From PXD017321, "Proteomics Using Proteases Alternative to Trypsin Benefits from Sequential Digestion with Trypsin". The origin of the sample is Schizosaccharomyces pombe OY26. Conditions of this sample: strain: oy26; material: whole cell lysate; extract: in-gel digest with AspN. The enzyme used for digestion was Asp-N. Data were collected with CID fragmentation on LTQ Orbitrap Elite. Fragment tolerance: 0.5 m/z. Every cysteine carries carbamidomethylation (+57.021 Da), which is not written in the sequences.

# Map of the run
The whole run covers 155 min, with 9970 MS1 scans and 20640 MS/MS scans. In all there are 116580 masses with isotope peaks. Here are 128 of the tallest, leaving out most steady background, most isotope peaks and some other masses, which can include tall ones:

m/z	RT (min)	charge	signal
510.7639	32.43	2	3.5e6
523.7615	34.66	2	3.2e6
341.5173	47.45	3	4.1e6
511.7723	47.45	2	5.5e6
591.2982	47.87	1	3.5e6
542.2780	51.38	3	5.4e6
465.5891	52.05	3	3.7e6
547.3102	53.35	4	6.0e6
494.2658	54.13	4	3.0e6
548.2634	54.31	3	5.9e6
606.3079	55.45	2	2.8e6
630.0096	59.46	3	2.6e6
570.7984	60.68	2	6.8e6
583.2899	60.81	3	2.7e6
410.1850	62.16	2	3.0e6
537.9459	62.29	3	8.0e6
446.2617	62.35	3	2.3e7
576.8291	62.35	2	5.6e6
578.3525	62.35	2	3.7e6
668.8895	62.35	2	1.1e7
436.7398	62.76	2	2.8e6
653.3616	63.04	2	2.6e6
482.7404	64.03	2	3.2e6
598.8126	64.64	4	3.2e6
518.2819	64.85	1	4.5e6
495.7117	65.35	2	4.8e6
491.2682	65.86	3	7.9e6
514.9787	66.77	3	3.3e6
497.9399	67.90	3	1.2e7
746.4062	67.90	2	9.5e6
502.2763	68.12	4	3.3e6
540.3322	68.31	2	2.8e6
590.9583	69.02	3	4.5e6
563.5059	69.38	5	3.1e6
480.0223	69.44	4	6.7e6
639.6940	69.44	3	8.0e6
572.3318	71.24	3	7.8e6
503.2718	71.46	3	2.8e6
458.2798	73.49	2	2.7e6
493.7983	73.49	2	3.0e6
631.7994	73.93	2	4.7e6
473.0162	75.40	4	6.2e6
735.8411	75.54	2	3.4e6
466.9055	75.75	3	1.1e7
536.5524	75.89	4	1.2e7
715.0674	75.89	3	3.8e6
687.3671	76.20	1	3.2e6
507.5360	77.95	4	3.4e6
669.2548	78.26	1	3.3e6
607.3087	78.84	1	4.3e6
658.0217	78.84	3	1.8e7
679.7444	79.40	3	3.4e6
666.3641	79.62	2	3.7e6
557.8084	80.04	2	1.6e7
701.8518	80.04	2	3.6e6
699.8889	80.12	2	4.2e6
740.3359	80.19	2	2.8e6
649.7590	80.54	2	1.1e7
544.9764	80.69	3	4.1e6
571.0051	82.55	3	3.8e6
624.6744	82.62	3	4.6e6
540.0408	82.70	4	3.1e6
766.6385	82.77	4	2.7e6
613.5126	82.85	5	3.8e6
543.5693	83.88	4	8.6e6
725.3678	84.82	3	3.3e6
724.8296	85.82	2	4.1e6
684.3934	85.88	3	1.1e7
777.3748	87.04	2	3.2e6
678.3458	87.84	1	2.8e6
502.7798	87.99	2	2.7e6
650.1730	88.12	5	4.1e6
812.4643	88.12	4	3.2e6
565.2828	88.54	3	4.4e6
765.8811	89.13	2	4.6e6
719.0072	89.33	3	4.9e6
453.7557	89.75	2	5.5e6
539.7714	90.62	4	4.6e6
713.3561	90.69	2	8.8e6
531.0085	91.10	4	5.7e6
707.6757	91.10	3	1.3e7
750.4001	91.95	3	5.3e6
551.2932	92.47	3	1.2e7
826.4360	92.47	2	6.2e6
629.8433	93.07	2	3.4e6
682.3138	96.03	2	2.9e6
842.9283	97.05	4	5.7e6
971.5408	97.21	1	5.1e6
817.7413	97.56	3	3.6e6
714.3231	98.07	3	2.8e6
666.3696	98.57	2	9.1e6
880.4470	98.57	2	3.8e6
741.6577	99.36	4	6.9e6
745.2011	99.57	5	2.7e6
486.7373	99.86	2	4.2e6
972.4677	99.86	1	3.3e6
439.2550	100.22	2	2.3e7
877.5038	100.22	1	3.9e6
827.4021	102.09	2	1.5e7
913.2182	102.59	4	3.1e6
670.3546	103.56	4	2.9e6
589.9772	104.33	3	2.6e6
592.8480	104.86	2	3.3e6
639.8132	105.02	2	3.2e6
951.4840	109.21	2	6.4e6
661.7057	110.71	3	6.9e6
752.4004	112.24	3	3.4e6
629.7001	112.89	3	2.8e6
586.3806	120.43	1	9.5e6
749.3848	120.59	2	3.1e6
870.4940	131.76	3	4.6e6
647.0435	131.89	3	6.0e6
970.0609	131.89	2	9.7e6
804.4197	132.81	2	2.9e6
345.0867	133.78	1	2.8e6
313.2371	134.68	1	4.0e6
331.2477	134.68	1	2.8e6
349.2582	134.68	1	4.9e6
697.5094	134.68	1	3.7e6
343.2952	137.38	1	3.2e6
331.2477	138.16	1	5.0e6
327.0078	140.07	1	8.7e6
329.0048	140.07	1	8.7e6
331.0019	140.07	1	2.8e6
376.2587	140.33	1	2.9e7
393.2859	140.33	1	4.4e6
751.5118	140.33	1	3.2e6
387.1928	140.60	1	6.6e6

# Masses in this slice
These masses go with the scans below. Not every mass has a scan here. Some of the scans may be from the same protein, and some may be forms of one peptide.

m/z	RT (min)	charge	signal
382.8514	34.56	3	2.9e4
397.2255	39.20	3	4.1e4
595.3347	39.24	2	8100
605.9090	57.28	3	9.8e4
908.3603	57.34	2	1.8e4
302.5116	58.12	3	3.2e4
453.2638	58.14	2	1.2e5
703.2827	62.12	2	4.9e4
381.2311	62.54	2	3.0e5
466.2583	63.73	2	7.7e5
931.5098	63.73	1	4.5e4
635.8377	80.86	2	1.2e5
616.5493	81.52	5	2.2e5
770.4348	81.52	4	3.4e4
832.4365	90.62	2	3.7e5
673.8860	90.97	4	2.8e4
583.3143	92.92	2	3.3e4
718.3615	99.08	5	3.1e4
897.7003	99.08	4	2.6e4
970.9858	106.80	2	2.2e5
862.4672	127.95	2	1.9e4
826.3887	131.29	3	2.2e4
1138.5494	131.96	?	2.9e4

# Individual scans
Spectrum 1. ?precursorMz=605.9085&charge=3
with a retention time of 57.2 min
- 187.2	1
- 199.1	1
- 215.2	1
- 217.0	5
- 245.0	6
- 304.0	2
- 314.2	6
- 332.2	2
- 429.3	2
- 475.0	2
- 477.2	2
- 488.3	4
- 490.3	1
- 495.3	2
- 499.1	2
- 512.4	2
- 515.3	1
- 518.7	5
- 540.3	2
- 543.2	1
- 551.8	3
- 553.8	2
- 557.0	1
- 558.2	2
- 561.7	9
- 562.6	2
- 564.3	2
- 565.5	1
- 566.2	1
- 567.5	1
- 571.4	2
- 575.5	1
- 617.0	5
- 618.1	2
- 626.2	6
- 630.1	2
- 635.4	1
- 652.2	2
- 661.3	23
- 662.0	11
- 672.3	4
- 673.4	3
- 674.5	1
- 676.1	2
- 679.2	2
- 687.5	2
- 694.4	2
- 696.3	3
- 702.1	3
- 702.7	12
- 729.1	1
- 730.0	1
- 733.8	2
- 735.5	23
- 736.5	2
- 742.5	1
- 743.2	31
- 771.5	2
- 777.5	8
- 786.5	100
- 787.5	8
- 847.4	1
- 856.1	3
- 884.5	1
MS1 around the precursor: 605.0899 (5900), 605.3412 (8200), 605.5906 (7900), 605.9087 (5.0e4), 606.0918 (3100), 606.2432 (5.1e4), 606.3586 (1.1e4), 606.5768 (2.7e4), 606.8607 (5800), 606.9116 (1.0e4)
Ion assignments:
| m/z | ion |
|---|---|
| 786.5 | y13++ |
| 743.2 | y12++ |
| 661.3 | y11++ |
| 561.7 | y9++ |
| 777.5 | y13-H2O++ |
| 245.0 | b2+ |
| 217.0 | a2+ |
| 488.3 | y8++ |
| 558.2 | y5+ |
| 477.2 | b4-H2O+ |
| 332.2 | b3+ |
Rank 1: DESYAQFCKEEDASH (0.99)
Protein: Putative glycine cleavage system H protein, mitochondrial (gcv3, Q9HDV9)

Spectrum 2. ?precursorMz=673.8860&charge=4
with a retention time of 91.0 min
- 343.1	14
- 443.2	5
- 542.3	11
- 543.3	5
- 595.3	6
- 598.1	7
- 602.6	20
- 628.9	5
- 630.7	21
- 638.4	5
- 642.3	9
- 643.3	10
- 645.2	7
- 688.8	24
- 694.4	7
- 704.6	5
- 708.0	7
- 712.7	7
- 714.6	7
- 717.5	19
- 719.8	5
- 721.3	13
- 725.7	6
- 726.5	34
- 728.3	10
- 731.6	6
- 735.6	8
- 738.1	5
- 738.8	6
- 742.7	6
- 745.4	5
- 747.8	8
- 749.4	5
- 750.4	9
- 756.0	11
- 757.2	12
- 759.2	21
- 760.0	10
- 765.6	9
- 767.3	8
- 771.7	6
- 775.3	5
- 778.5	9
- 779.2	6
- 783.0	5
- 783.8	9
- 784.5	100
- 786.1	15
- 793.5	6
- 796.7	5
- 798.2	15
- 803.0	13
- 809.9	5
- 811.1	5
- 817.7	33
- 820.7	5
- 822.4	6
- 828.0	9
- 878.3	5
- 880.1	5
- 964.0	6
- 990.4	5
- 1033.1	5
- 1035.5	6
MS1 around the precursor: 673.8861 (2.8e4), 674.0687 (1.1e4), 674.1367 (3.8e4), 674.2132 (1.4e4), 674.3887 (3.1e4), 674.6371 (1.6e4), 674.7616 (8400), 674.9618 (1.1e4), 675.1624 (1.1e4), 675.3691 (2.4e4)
Ion assignments:
| m/z | ion |
|---|---|
| 784.5 | y22+++ |
| 688.8 | b12++ |
| 630.7 | y12++ |
| 717.5 | b13++ |
| 343.1 | b3+ |
| 757.2 | b14-H2O++ or b21+++ |
| 642.3 | b6+ |
| 595.3 | y6+ |
| 822.4 | b15++ |
| 793.5 | y8+ |
Rank 1: DKVPTTYKLVCAGPLQKVVGLHLVG (0.90)
Protein: Glutathione reductase (pgr1, P78965)

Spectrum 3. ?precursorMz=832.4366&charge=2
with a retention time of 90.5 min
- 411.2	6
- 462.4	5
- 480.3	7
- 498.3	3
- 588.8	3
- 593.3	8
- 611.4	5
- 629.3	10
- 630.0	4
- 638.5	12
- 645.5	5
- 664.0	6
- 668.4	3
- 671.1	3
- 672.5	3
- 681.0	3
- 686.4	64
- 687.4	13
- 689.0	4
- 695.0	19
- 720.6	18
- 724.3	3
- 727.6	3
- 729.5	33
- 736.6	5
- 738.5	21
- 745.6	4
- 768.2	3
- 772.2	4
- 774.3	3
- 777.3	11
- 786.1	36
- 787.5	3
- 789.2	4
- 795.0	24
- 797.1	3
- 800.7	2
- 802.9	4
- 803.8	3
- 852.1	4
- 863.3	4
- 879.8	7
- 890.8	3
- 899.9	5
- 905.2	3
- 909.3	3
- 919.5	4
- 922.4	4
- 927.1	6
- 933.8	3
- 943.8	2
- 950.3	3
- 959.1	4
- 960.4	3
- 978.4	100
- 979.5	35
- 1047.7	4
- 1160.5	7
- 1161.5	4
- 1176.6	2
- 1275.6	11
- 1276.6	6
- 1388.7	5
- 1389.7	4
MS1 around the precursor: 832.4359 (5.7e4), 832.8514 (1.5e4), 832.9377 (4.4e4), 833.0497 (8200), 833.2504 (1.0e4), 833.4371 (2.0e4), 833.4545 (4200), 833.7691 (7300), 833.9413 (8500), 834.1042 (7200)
Ion assignments:
| m/z | ion |
|---|---|
| 978.4 | b8+ |
| 686.4 | y7+ |
| 786.1 | b14-H2O++ |
| 979.5 | b8+ isotope |
| 729.5 | b13-H2O++ |
| 795.0 | b14++ |
| 738.5 | b13++ |
| 695.0 | b12++ |
| 687.4 | y7+ isotope |
| 638.5 | b11++ |
| 1275.6 | b11+ |
| 629.3 | b11-H2O++ |
| 480.3 | a4+ |
| 1276.6 | b11+ isotope |
| 1388.7 | b12+ |
| 1389.7 | b12+ isotope |
| 724.3 | y13++ |
| 960.4 | b8-H2O+ |
| 668.4 | y7-H2O+ |
| 1176.6 | b10+ |
Rank 1: DTYQRTNVPTVLSLG (0.99)
Protein: Glutathione reductase (pgr1, P78965)

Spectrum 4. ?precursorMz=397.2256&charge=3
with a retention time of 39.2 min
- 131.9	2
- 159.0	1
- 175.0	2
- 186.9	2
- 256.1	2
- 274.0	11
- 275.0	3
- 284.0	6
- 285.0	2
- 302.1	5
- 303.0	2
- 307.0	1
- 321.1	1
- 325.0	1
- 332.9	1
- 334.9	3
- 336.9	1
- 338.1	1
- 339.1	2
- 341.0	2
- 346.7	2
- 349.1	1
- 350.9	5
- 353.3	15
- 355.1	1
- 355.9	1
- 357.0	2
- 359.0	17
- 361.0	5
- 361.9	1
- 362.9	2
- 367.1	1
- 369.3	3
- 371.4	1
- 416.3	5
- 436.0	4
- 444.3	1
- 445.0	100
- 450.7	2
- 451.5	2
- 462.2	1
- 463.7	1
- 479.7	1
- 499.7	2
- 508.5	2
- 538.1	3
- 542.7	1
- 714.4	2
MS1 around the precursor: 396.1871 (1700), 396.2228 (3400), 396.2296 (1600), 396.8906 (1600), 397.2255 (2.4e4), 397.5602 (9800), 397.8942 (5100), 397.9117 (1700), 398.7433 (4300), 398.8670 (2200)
Ion assignments:
| m/z | ion |
|---|---|
| 445.0 | y7++ |
| 359.0 | b3+ |
| 353.3 | y8-NH3+++ |
| 274.0 | a2+ |
| 284.0 | b2-H2O+ |
| 416.3 | y6++ |
| 350.9 | y5++ |
| 538.1 | y8++ |
| 175.0 | y1+ |
| 508.5 | b8++ |
Rank 1: DWGMIKRKR (0.99)
Protein: Glutathione reductase (pgr1, P78965)

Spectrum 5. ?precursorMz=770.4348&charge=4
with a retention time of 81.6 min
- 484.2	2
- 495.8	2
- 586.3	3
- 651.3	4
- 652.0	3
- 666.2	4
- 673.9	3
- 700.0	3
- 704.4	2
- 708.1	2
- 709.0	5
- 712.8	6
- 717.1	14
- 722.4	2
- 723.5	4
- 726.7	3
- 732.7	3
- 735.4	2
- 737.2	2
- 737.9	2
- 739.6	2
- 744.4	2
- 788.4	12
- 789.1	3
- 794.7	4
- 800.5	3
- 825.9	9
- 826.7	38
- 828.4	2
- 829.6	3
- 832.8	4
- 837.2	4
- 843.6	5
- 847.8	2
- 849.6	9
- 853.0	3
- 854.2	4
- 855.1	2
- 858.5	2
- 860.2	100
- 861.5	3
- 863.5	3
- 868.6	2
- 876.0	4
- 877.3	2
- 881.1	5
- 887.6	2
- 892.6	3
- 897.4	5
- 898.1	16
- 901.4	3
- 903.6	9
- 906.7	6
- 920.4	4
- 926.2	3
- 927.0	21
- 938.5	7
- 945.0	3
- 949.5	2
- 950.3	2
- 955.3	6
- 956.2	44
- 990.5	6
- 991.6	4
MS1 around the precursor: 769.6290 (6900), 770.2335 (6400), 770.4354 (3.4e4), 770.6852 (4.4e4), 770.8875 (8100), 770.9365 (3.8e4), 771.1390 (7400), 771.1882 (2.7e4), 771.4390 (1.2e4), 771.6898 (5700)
Ion assignments:
| m/z | ion |
|---|---|
| 860.2 | y25+++ |
| 927.0 | y27+++ |
| 717.1 | b7+ |
| 788.4 | b8+ |
| 990.5 | y10+ |
| 991.6 | y10+ isotope |
Rank 1: DVSSITNAPEILGGRVKTLHPAVHGGILAR (0.99)
Protein: Bifunctional purine biosynthesis protein ade10 (ade10, O74928)

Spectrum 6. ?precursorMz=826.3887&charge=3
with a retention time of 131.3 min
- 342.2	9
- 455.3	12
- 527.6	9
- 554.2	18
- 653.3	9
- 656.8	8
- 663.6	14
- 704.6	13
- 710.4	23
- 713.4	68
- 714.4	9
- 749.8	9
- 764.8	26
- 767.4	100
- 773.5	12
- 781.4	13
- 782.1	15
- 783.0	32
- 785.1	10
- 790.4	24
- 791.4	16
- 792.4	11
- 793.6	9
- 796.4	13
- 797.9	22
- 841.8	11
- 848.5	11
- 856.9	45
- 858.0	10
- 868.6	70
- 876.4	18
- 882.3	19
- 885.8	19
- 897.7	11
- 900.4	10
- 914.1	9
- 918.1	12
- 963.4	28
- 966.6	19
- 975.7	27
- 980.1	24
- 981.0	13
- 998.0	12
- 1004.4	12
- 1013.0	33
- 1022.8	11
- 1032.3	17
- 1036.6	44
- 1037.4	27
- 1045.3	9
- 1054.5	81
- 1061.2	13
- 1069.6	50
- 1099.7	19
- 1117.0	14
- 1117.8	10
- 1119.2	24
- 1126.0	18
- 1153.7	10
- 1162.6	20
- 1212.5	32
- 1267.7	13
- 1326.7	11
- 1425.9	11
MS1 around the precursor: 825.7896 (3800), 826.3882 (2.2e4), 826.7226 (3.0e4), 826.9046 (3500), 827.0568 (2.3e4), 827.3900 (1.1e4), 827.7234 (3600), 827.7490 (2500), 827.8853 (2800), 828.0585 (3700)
Ion assignments:
| m/z | ion |
|---|---|
| 1036.6 | b18++ |
| 980.1 | b17++ |
| 885.8 | y14++ |
| 796.4 | y6+ |
| 841.8 | b15++ |
| 785.1 | b14++ |
Rank 1: DPPAPETMMRALEELNYLNCL (0.70) or something else (0.30)
Protein: Probable pre-mRNA-splicing factor ATP-dependent RNA helicase prp43 (prp43, O42945), if the peptide is right

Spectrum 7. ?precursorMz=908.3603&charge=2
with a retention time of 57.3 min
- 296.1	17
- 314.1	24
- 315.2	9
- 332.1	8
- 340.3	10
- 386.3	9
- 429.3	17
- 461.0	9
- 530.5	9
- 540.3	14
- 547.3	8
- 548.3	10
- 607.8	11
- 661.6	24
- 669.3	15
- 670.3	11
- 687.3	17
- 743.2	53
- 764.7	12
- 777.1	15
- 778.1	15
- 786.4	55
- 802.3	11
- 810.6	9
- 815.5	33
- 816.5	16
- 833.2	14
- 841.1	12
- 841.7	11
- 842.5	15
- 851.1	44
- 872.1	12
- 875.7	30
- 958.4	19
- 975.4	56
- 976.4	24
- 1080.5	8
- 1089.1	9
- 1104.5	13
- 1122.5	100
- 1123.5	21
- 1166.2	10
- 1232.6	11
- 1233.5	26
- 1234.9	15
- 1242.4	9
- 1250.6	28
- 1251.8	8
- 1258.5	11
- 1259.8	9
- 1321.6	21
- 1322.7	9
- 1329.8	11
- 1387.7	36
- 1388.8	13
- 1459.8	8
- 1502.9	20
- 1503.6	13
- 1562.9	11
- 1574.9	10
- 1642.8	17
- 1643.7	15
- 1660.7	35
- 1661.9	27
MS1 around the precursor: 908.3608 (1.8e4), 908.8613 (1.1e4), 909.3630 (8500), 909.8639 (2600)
Same neutral mass as scan 1, at another charge and at about the same time. The peaks in common include that scan's b3+, y11++, y12++ and y13++.
Ion assignments:
| m/z | ion |
|---|---|
| 1122.5 | y9+ |
| 975.4 | y8+ |
| 786.4 | y13++ |
| 743.2 | y12++ |
| 851.1 | y14++ |
| 1387.7 | b11+ |
| 1660.7 | b14+ |
| 815.5 | y7+ |
| 1250.6 | y10+ |
| 1233.5 | y10-NH3+ |
| 976.4 | y8+ isotope |
| 661.6 | y11++ |
| 1123.5 | y9+ isotope |
| 1321.6 | y11+ |
| 958.4 | y8-NH3+ |
| 429.3 | y4+ |
| 687.3 | y6+ |
| 816.5 | y7+ isotope |
| 669.3 | y6-H2O+ |
| 540.3 | y5-H2O+ |
| 1104.5 | y9-H2O+ |
| 1388.8 | b11+ isotope |
| 1258.5 | b10+ |
| 1232.6 | y10-H2O+ |
| 548.3 | b5-H2O+ |
| 1322.7 | y11+ isotope |
| 332.1 | b3+ |
| 1251.8 | y10+ isotope |
Rank 1: DESYAQFCKEEDASH (0.99)
Protein: Putative glycine cleavage system H protein, mitochondrial (gcv3, Q9HDV9)

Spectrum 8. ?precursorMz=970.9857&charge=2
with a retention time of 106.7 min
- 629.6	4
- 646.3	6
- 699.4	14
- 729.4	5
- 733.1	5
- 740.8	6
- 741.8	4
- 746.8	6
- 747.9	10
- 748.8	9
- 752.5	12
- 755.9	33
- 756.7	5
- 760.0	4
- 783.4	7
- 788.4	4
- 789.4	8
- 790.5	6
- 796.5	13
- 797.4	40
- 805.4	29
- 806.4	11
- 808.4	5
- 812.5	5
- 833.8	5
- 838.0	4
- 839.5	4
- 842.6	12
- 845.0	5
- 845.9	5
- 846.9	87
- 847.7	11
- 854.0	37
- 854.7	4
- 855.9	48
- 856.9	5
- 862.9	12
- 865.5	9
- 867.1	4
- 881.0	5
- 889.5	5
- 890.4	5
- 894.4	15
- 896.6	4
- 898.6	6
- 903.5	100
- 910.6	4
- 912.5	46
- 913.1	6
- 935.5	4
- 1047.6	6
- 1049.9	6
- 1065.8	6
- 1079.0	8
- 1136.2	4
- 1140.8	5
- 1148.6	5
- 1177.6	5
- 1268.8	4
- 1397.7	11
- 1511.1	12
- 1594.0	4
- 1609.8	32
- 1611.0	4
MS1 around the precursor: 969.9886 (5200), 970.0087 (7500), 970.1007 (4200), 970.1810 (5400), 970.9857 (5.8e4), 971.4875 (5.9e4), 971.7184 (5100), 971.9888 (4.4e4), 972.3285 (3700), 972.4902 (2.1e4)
Ion assignments:
| m/z | ion |
|---|---|
| 855.9 | b16++ |
| 912.5 | b17++ |
| 755.9 | b14++ |
| 1609.8 | b15+ |
| 805.4 | b15++ |
| 699.4 | b13++ |
| 796.5 | b15-H2O++ |
| 1397.7 | b13+ |
| 783.4 | b7+ |
| 646.3 | b6+ |
| 1140.8 | y11-H2O+ |
| 1611.0 | b15+ isotope |
| 1268.8 | b12+ |
Rank 1: DSCVAIHPTSAEELVTLV (0.99)
Protein: Glutathione reductase (pgr1, P78965)

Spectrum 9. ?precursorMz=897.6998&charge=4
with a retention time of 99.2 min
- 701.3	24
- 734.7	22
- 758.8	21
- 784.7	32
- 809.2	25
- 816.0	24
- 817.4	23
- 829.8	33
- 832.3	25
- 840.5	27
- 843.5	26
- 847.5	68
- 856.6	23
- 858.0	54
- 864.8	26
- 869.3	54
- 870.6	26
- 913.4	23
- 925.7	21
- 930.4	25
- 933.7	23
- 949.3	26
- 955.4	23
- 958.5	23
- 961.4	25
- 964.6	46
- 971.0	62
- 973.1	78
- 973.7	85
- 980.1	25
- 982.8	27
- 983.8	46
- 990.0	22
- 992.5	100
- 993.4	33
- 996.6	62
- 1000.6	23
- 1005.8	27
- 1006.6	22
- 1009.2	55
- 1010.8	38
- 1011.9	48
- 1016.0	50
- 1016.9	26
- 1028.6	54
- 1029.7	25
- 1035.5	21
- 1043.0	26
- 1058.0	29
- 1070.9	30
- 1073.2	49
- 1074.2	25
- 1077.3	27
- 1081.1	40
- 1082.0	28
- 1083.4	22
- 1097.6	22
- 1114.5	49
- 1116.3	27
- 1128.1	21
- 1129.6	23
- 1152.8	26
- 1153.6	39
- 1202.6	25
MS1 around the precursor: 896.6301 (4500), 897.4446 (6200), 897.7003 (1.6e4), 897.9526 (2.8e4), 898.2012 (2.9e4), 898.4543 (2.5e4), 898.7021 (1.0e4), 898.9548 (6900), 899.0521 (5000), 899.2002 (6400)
Ion assignments:
| m/z | ion |
|---|---|
| 1028.6 | y9+ |
| 1202.6 | y11+ |
| 1029.7 | y9+ isotope |
| 1129.6 | b11+ |
| 1000.6 | b10+ |
Rank 1: DSPDKVSSSPEEEGWICKIKLSSPDELKSLLN (0.99)
Protein: Putative glycine cleavage system H protein, mitochondrial (gcv3, Q9HDV9)

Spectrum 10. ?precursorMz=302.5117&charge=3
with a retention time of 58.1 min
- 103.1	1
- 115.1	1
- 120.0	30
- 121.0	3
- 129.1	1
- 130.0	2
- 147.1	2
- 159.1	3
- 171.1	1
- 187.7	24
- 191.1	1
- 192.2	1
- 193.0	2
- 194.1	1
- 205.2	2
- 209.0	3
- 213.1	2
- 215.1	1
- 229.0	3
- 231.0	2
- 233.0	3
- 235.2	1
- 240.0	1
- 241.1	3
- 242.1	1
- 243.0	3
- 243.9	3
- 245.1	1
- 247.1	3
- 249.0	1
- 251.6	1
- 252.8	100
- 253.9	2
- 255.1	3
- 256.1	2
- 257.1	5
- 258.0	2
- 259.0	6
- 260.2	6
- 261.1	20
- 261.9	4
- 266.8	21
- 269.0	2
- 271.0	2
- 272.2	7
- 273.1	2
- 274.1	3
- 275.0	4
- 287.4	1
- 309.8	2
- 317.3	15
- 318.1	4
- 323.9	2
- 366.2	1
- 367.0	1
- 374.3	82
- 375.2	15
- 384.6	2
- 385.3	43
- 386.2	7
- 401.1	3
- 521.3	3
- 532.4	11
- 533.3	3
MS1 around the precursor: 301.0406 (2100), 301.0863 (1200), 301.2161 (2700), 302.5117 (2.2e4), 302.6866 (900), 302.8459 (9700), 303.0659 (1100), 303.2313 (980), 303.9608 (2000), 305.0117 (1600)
Ion assignments:
| m/z | ion |
|---|---|
| 374.3 | y4+ |
| 385.3 | b3+ |
| 120.0 | F immonium |
| 187.7 | y4++ |
| 266.8 | b4++ |
| 261.1 | y5++ |
| 317.3 | y3+ |
| 375.2 | y4+ isotope |
| 532.4 | b4+ |
| 386.2 | b3+ isotope |
| 272.2 | b2+ |
| 260.2 | y2+ |
| 533.3 | b4+ isotope |
| 521.3 | y5+ |
| 255.1 | b2-NH3+ |
| 147.1 | y1+ |
Rank 1: DRLFGGIK (0.99)
Protein: Glutathione reductase (pgr1, P78965)

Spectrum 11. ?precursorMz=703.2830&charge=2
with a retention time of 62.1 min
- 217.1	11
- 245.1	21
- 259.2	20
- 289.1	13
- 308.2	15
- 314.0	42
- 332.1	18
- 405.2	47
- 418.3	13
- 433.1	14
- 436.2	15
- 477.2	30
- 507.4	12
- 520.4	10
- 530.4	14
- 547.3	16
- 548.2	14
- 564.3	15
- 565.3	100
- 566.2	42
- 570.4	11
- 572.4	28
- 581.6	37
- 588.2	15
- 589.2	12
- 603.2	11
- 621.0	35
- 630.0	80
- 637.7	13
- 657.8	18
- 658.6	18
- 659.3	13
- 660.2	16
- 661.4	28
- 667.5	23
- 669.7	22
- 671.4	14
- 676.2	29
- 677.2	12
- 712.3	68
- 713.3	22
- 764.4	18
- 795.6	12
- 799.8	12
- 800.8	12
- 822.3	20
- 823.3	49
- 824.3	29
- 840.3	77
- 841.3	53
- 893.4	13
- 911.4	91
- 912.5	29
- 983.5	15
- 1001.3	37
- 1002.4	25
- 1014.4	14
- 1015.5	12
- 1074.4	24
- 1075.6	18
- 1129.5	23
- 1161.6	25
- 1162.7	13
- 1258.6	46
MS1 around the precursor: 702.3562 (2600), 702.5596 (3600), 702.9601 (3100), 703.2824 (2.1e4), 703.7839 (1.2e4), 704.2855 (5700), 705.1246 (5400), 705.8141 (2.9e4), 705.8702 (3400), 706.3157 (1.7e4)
Compared with scan 1, the neutral mass is about 410.15 Da lighter. Recurring here: that scan's b2+ and b3+. Moved by the same mass, divided by the ion's charge: that scan's y13++ to 581.6 (y9++ here).
Ion assignments:
| m/z | ion |
|---|---|
| 565.3 | y4+ |
| 911.4 | y7+ |
| 630.0 | b10++ |
| 840.3 | y6+ |
| 712.3 | y5+ |
| 823.3 | b7-H2O+ or y6-NH3+ |
| 405.2 | y3+ |
| 1258.6 | b10+ |
| 314.0 | b3-H2O+ |
| 581.6 | y9++ |
| 1001.3 | b8+ |
| 477.2 | b4-H2O+ |
| 912.5 | y7+ isotope |
| 676.2 | b6-H2O+ |
| 1161.6 | y9+ |
| 1002.4 | b8+ isotope |
| 1074.4 | y8+ |
| 1129.5 | b9+ |
| 713.3 | y5+ isotope |
| 245.1 | b2+ |
| 822.3 | y6-H2O+ |
| 332.1 | b3+ |
| 1075.6 | y8+ isotope |
| 547.3 | y4-H2O+ |
| 983.5 | b8-H2O+ |
| 1162.7 | y9+ isotope |
| 893.4 | y7-H2O+ |
| 217.1 | a2+ |
Rank 1: DESYAQFCKEE (0.99)
Protein: Putative glycine cleavage system H protein, mitochondrial (gcv3, Q9HDV9)

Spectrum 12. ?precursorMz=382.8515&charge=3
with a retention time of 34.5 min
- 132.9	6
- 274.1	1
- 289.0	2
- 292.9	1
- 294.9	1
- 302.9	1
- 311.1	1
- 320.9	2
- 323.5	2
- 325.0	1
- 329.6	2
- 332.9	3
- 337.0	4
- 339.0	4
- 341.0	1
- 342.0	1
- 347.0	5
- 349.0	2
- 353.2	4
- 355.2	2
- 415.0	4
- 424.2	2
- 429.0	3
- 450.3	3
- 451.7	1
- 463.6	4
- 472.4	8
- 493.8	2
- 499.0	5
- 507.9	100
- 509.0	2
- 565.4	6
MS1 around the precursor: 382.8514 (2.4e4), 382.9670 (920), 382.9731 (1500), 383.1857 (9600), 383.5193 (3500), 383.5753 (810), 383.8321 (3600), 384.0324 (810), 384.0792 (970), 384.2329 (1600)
Ion assignments: no assignments
Rank 1: no peptide assigned

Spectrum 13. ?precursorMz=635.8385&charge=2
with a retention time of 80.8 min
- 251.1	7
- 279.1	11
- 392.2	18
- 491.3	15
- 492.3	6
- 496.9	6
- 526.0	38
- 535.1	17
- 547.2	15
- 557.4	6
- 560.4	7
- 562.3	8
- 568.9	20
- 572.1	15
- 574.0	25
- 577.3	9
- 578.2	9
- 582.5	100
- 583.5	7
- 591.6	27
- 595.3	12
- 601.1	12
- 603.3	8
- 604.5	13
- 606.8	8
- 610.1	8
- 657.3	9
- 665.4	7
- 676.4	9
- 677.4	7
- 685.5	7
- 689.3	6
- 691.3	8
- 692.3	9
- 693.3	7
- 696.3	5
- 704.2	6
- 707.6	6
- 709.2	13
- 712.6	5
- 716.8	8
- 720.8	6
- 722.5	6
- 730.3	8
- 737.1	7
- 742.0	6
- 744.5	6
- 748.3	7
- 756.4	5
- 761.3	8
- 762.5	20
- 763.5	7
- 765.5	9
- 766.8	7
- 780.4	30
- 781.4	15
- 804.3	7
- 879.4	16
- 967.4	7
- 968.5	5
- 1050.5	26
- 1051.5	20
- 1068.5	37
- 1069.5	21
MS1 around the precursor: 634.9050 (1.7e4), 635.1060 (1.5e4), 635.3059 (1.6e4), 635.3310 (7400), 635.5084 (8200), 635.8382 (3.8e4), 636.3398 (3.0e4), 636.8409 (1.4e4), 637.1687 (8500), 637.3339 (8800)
Ion assignments:
| m/z | ion |
|---|---|
| 582.5 | b10-H2O++ |
| 1068.5 | b9+ |
| 780.4 | y7+ |
| 1050.5 | b9-H2O+ |
| 1069.5 | b9+ isotope |
| 1051.5 | b9-H2O+ isotope |
| 762.5 | y7-H2O+ |
| 392.2 | b3+ |
| 879.4 | y8+ |
| 491.3 | b4+ |
| 781.4 | y7+ isotope |
| 709.2 | y6+ |
| 595.3 | y5+ |
| 279.1 | b2+ |
| 577.3 | y5-H2O+ |
| 676.4 | b6+ |
| 691.3 | y6-H2O+ |
| 562.3 | b5+ |
| 251.1 | a2+ |
| 967.4 | b8+ |
| 804.3 | b7+ |
| 496.9 | y9++ |
| 492.3 | b4+ isotope |
| 968.5 | b8+ isotope |
Rank 1: DYLVANKYTIA (0.99)
Protein: Glutathione S-transferase 2 (gst2, O59827)

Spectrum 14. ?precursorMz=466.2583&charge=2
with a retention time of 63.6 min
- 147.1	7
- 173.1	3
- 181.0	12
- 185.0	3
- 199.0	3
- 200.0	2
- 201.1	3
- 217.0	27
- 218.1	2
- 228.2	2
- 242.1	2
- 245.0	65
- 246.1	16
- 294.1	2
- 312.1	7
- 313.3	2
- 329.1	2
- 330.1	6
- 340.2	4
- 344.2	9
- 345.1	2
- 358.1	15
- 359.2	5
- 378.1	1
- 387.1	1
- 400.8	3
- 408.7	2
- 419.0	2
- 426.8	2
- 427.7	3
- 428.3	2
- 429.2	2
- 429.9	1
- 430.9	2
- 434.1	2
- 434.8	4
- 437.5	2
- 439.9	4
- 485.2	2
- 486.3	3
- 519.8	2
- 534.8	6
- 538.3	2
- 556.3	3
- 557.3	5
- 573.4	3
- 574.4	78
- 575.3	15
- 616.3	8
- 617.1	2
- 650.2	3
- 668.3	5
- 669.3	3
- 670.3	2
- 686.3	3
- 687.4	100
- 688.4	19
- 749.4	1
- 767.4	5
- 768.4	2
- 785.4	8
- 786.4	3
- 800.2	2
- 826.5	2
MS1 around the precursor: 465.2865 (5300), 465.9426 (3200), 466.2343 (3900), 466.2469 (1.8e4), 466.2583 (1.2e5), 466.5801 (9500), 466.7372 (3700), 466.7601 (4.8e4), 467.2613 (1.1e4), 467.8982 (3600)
Ion assignments:
| m/z | ion |
|---|---|
| 687.4 | y6+ |
| 574.4 | y5+ |
| 245.0 | b2+ |
| 217.0 | a2+ |
| 688.4 | y6+ isotope |
| 358.1 | b3+ |
| 575.3 | y5+ isotope |
| 344.2 | y6++ |
| 785.4 | b7+ |
| 147.1 | y1+ |
| 330.1 | a3+ |
| 668.3 | b6-H2O+ |
| 767.4 | b7-H2O+ |
| 557.3 | y5-NH3+ |
| 359.2 | y3+ |
| 340.2 | b3-H2O+ |
| 686.3 | b6+ |
| 786.4 | b7+ isotope |
| 486.3 | b4+ |
| 556.3 | y5-H2O+ |
Rank 1: DEIQSIVK (0.90)

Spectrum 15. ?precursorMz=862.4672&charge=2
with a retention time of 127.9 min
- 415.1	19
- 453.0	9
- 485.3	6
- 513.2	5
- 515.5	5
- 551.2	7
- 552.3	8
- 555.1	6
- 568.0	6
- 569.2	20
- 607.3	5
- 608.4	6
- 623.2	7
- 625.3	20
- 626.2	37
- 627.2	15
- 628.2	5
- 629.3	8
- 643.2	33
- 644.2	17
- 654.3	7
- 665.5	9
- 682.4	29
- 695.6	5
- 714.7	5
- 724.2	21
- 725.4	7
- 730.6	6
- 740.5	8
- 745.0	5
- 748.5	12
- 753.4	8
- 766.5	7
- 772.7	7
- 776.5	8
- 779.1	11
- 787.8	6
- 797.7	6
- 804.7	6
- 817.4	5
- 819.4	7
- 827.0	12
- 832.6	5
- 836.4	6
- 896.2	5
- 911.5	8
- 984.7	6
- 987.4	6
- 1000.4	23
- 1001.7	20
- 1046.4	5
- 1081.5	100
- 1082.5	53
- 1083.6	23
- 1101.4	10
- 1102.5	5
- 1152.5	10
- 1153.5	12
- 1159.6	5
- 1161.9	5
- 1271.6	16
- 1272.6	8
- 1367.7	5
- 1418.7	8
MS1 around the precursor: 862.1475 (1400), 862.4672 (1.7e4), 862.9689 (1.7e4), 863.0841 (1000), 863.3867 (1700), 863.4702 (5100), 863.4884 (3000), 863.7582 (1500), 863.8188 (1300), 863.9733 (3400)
Ion assignments:
| m/z | ion |
|---|---|
| 1081.5 | y10+ |
| 1082.5 | y10+ isotope |
| 626.2 | b6-NH3+ |
| 643.2 | b6+ |
| 1000.4 | b9+ |
| 724.2 | y7+ |
| 625.3 | b6-H2O+ |
| 644.2 | b6+ isotope |
| 1271.6 | b12+ |
| 627.2 | b6-NH3+ isotope |
| 748.5 | y14++ |
| 1152.5 | y11+ |
| 1101.4 | b10+ |
| 453.0 | y4+ |
| 740.5 | b7+ |
| 753.4 | b14++ |
| 1418.7 | b13+ |
| 1272.6 | b12+ isotope |
| 623.2 | y6+ |
| 725.4 | y7+ isotope |
| 485.3 | b4+ |
| 836.4 | b8-NH3+ |
| 555.1 | b5-NH3+ |
| 1367.7 | y13+ |
| 1102.5 | b10+ isotope |
Rank 1: DLKQSAPLFTGIFSSL (0.99)
Protein: Putative cell agglutination protein pfl8 (pfl8, Q92344)

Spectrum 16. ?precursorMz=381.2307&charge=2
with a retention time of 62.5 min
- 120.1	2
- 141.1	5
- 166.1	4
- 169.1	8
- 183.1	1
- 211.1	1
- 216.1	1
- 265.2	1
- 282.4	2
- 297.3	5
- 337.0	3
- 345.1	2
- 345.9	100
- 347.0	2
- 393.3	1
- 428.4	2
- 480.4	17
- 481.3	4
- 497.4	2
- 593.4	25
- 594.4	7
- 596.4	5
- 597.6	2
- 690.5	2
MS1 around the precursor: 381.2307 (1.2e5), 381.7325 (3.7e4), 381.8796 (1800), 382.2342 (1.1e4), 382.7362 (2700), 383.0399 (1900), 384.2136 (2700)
Ion assignments:
| m/z | ion |
|---|---|
| 345.9 | y6++ |
| 593.4 | y5+ |
| 480.4 | y4+ |
| 169.1 | b2+ |
| 594.4 | y5+ isotope |
| 297.3 | y5++ |
| 141.1 | a2+ |
| 596.4 | b6+ |
| 481.3 | y4+ isotope |
| 166.1 | y1+ |
| 690.5 | y6+ |
| 282.4 | b3+ |
| 120.1 | F immonium |
| 497.4 | b5+ |
| 393.3 | y3+ |
Rank 1: APISKVF (0.99)
Protein: Glutathione reductase (pgr1, P78965)

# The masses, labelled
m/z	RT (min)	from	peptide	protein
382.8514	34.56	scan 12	unlabelled	-
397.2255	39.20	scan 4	DWGMIKRKR	pgr1
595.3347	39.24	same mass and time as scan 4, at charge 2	DWGMIKRKR	pgr1
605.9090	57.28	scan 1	DESYAQFCKEEDASH	gcv3
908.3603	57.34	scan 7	DESYAQFCKEEDASH	gcv3
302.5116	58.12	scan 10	DRLFGGIK	pgr1
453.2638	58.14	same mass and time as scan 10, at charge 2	DRLFGGIK	pgr1
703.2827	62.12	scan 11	DESYAQFCKEE	gcv3
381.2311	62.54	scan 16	APISKVF	pgr1
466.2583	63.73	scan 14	DEIQSIVK	-
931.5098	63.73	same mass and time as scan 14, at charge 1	DEIQSIVK	-
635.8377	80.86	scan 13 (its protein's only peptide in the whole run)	DYLVANKYTIA	gst2 (rests on one peptide)
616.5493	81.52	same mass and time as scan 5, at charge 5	DVSSITNAPEILGGRVKTLHPAVHGGILAR	ade10
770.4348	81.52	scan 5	DVSSITNAPEILGGRVKTLHPAVHGGILAR	ade10
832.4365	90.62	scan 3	DTYQRTNVPTVLSLG	pgr1
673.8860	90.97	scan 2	DKVPTTYKLVCAGPLQKVVGLHLVG	pgr1
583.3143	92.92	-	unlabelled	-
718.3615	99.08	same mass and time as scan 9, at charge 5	DSPDKVSSSPEEEGWICKIKLSSPDELKSLLN	gcv3
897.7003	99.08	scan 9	DSPDKVSSSPEEEGWICKIKLSSPDELKSLLN	gcv3
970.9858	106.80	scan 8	DSCVAIHPTSAEELVTLV	pgr1
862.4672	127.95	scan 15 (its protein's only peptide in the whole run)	DLKQSAPLFTGIFSSL	pfl8 (rests on one peptide)
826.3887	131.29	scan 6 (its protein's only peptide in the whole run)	DPPAPETMMRALEELNYLNCL (uncertain)	prp43, if the peptide is right (rests on one peptide)
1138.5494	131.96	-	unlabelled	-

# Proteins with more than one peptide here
- Scans 1, 7, 9 and 11: 3 peptides of Putative glycine cleavage system H protein, mitochondrial (gcv3, Q9HDV9). These scans cover residues 123-169 of its 169 residues.
- Scans 2, 3, 4, 8, 10 and 16: 6 peptides of Glutathione reductase (pgr1, P78965). These scans cover residues 2-8, 84-92, 300-314, 335-342, 399-423 and 447-464 of its 464 residues.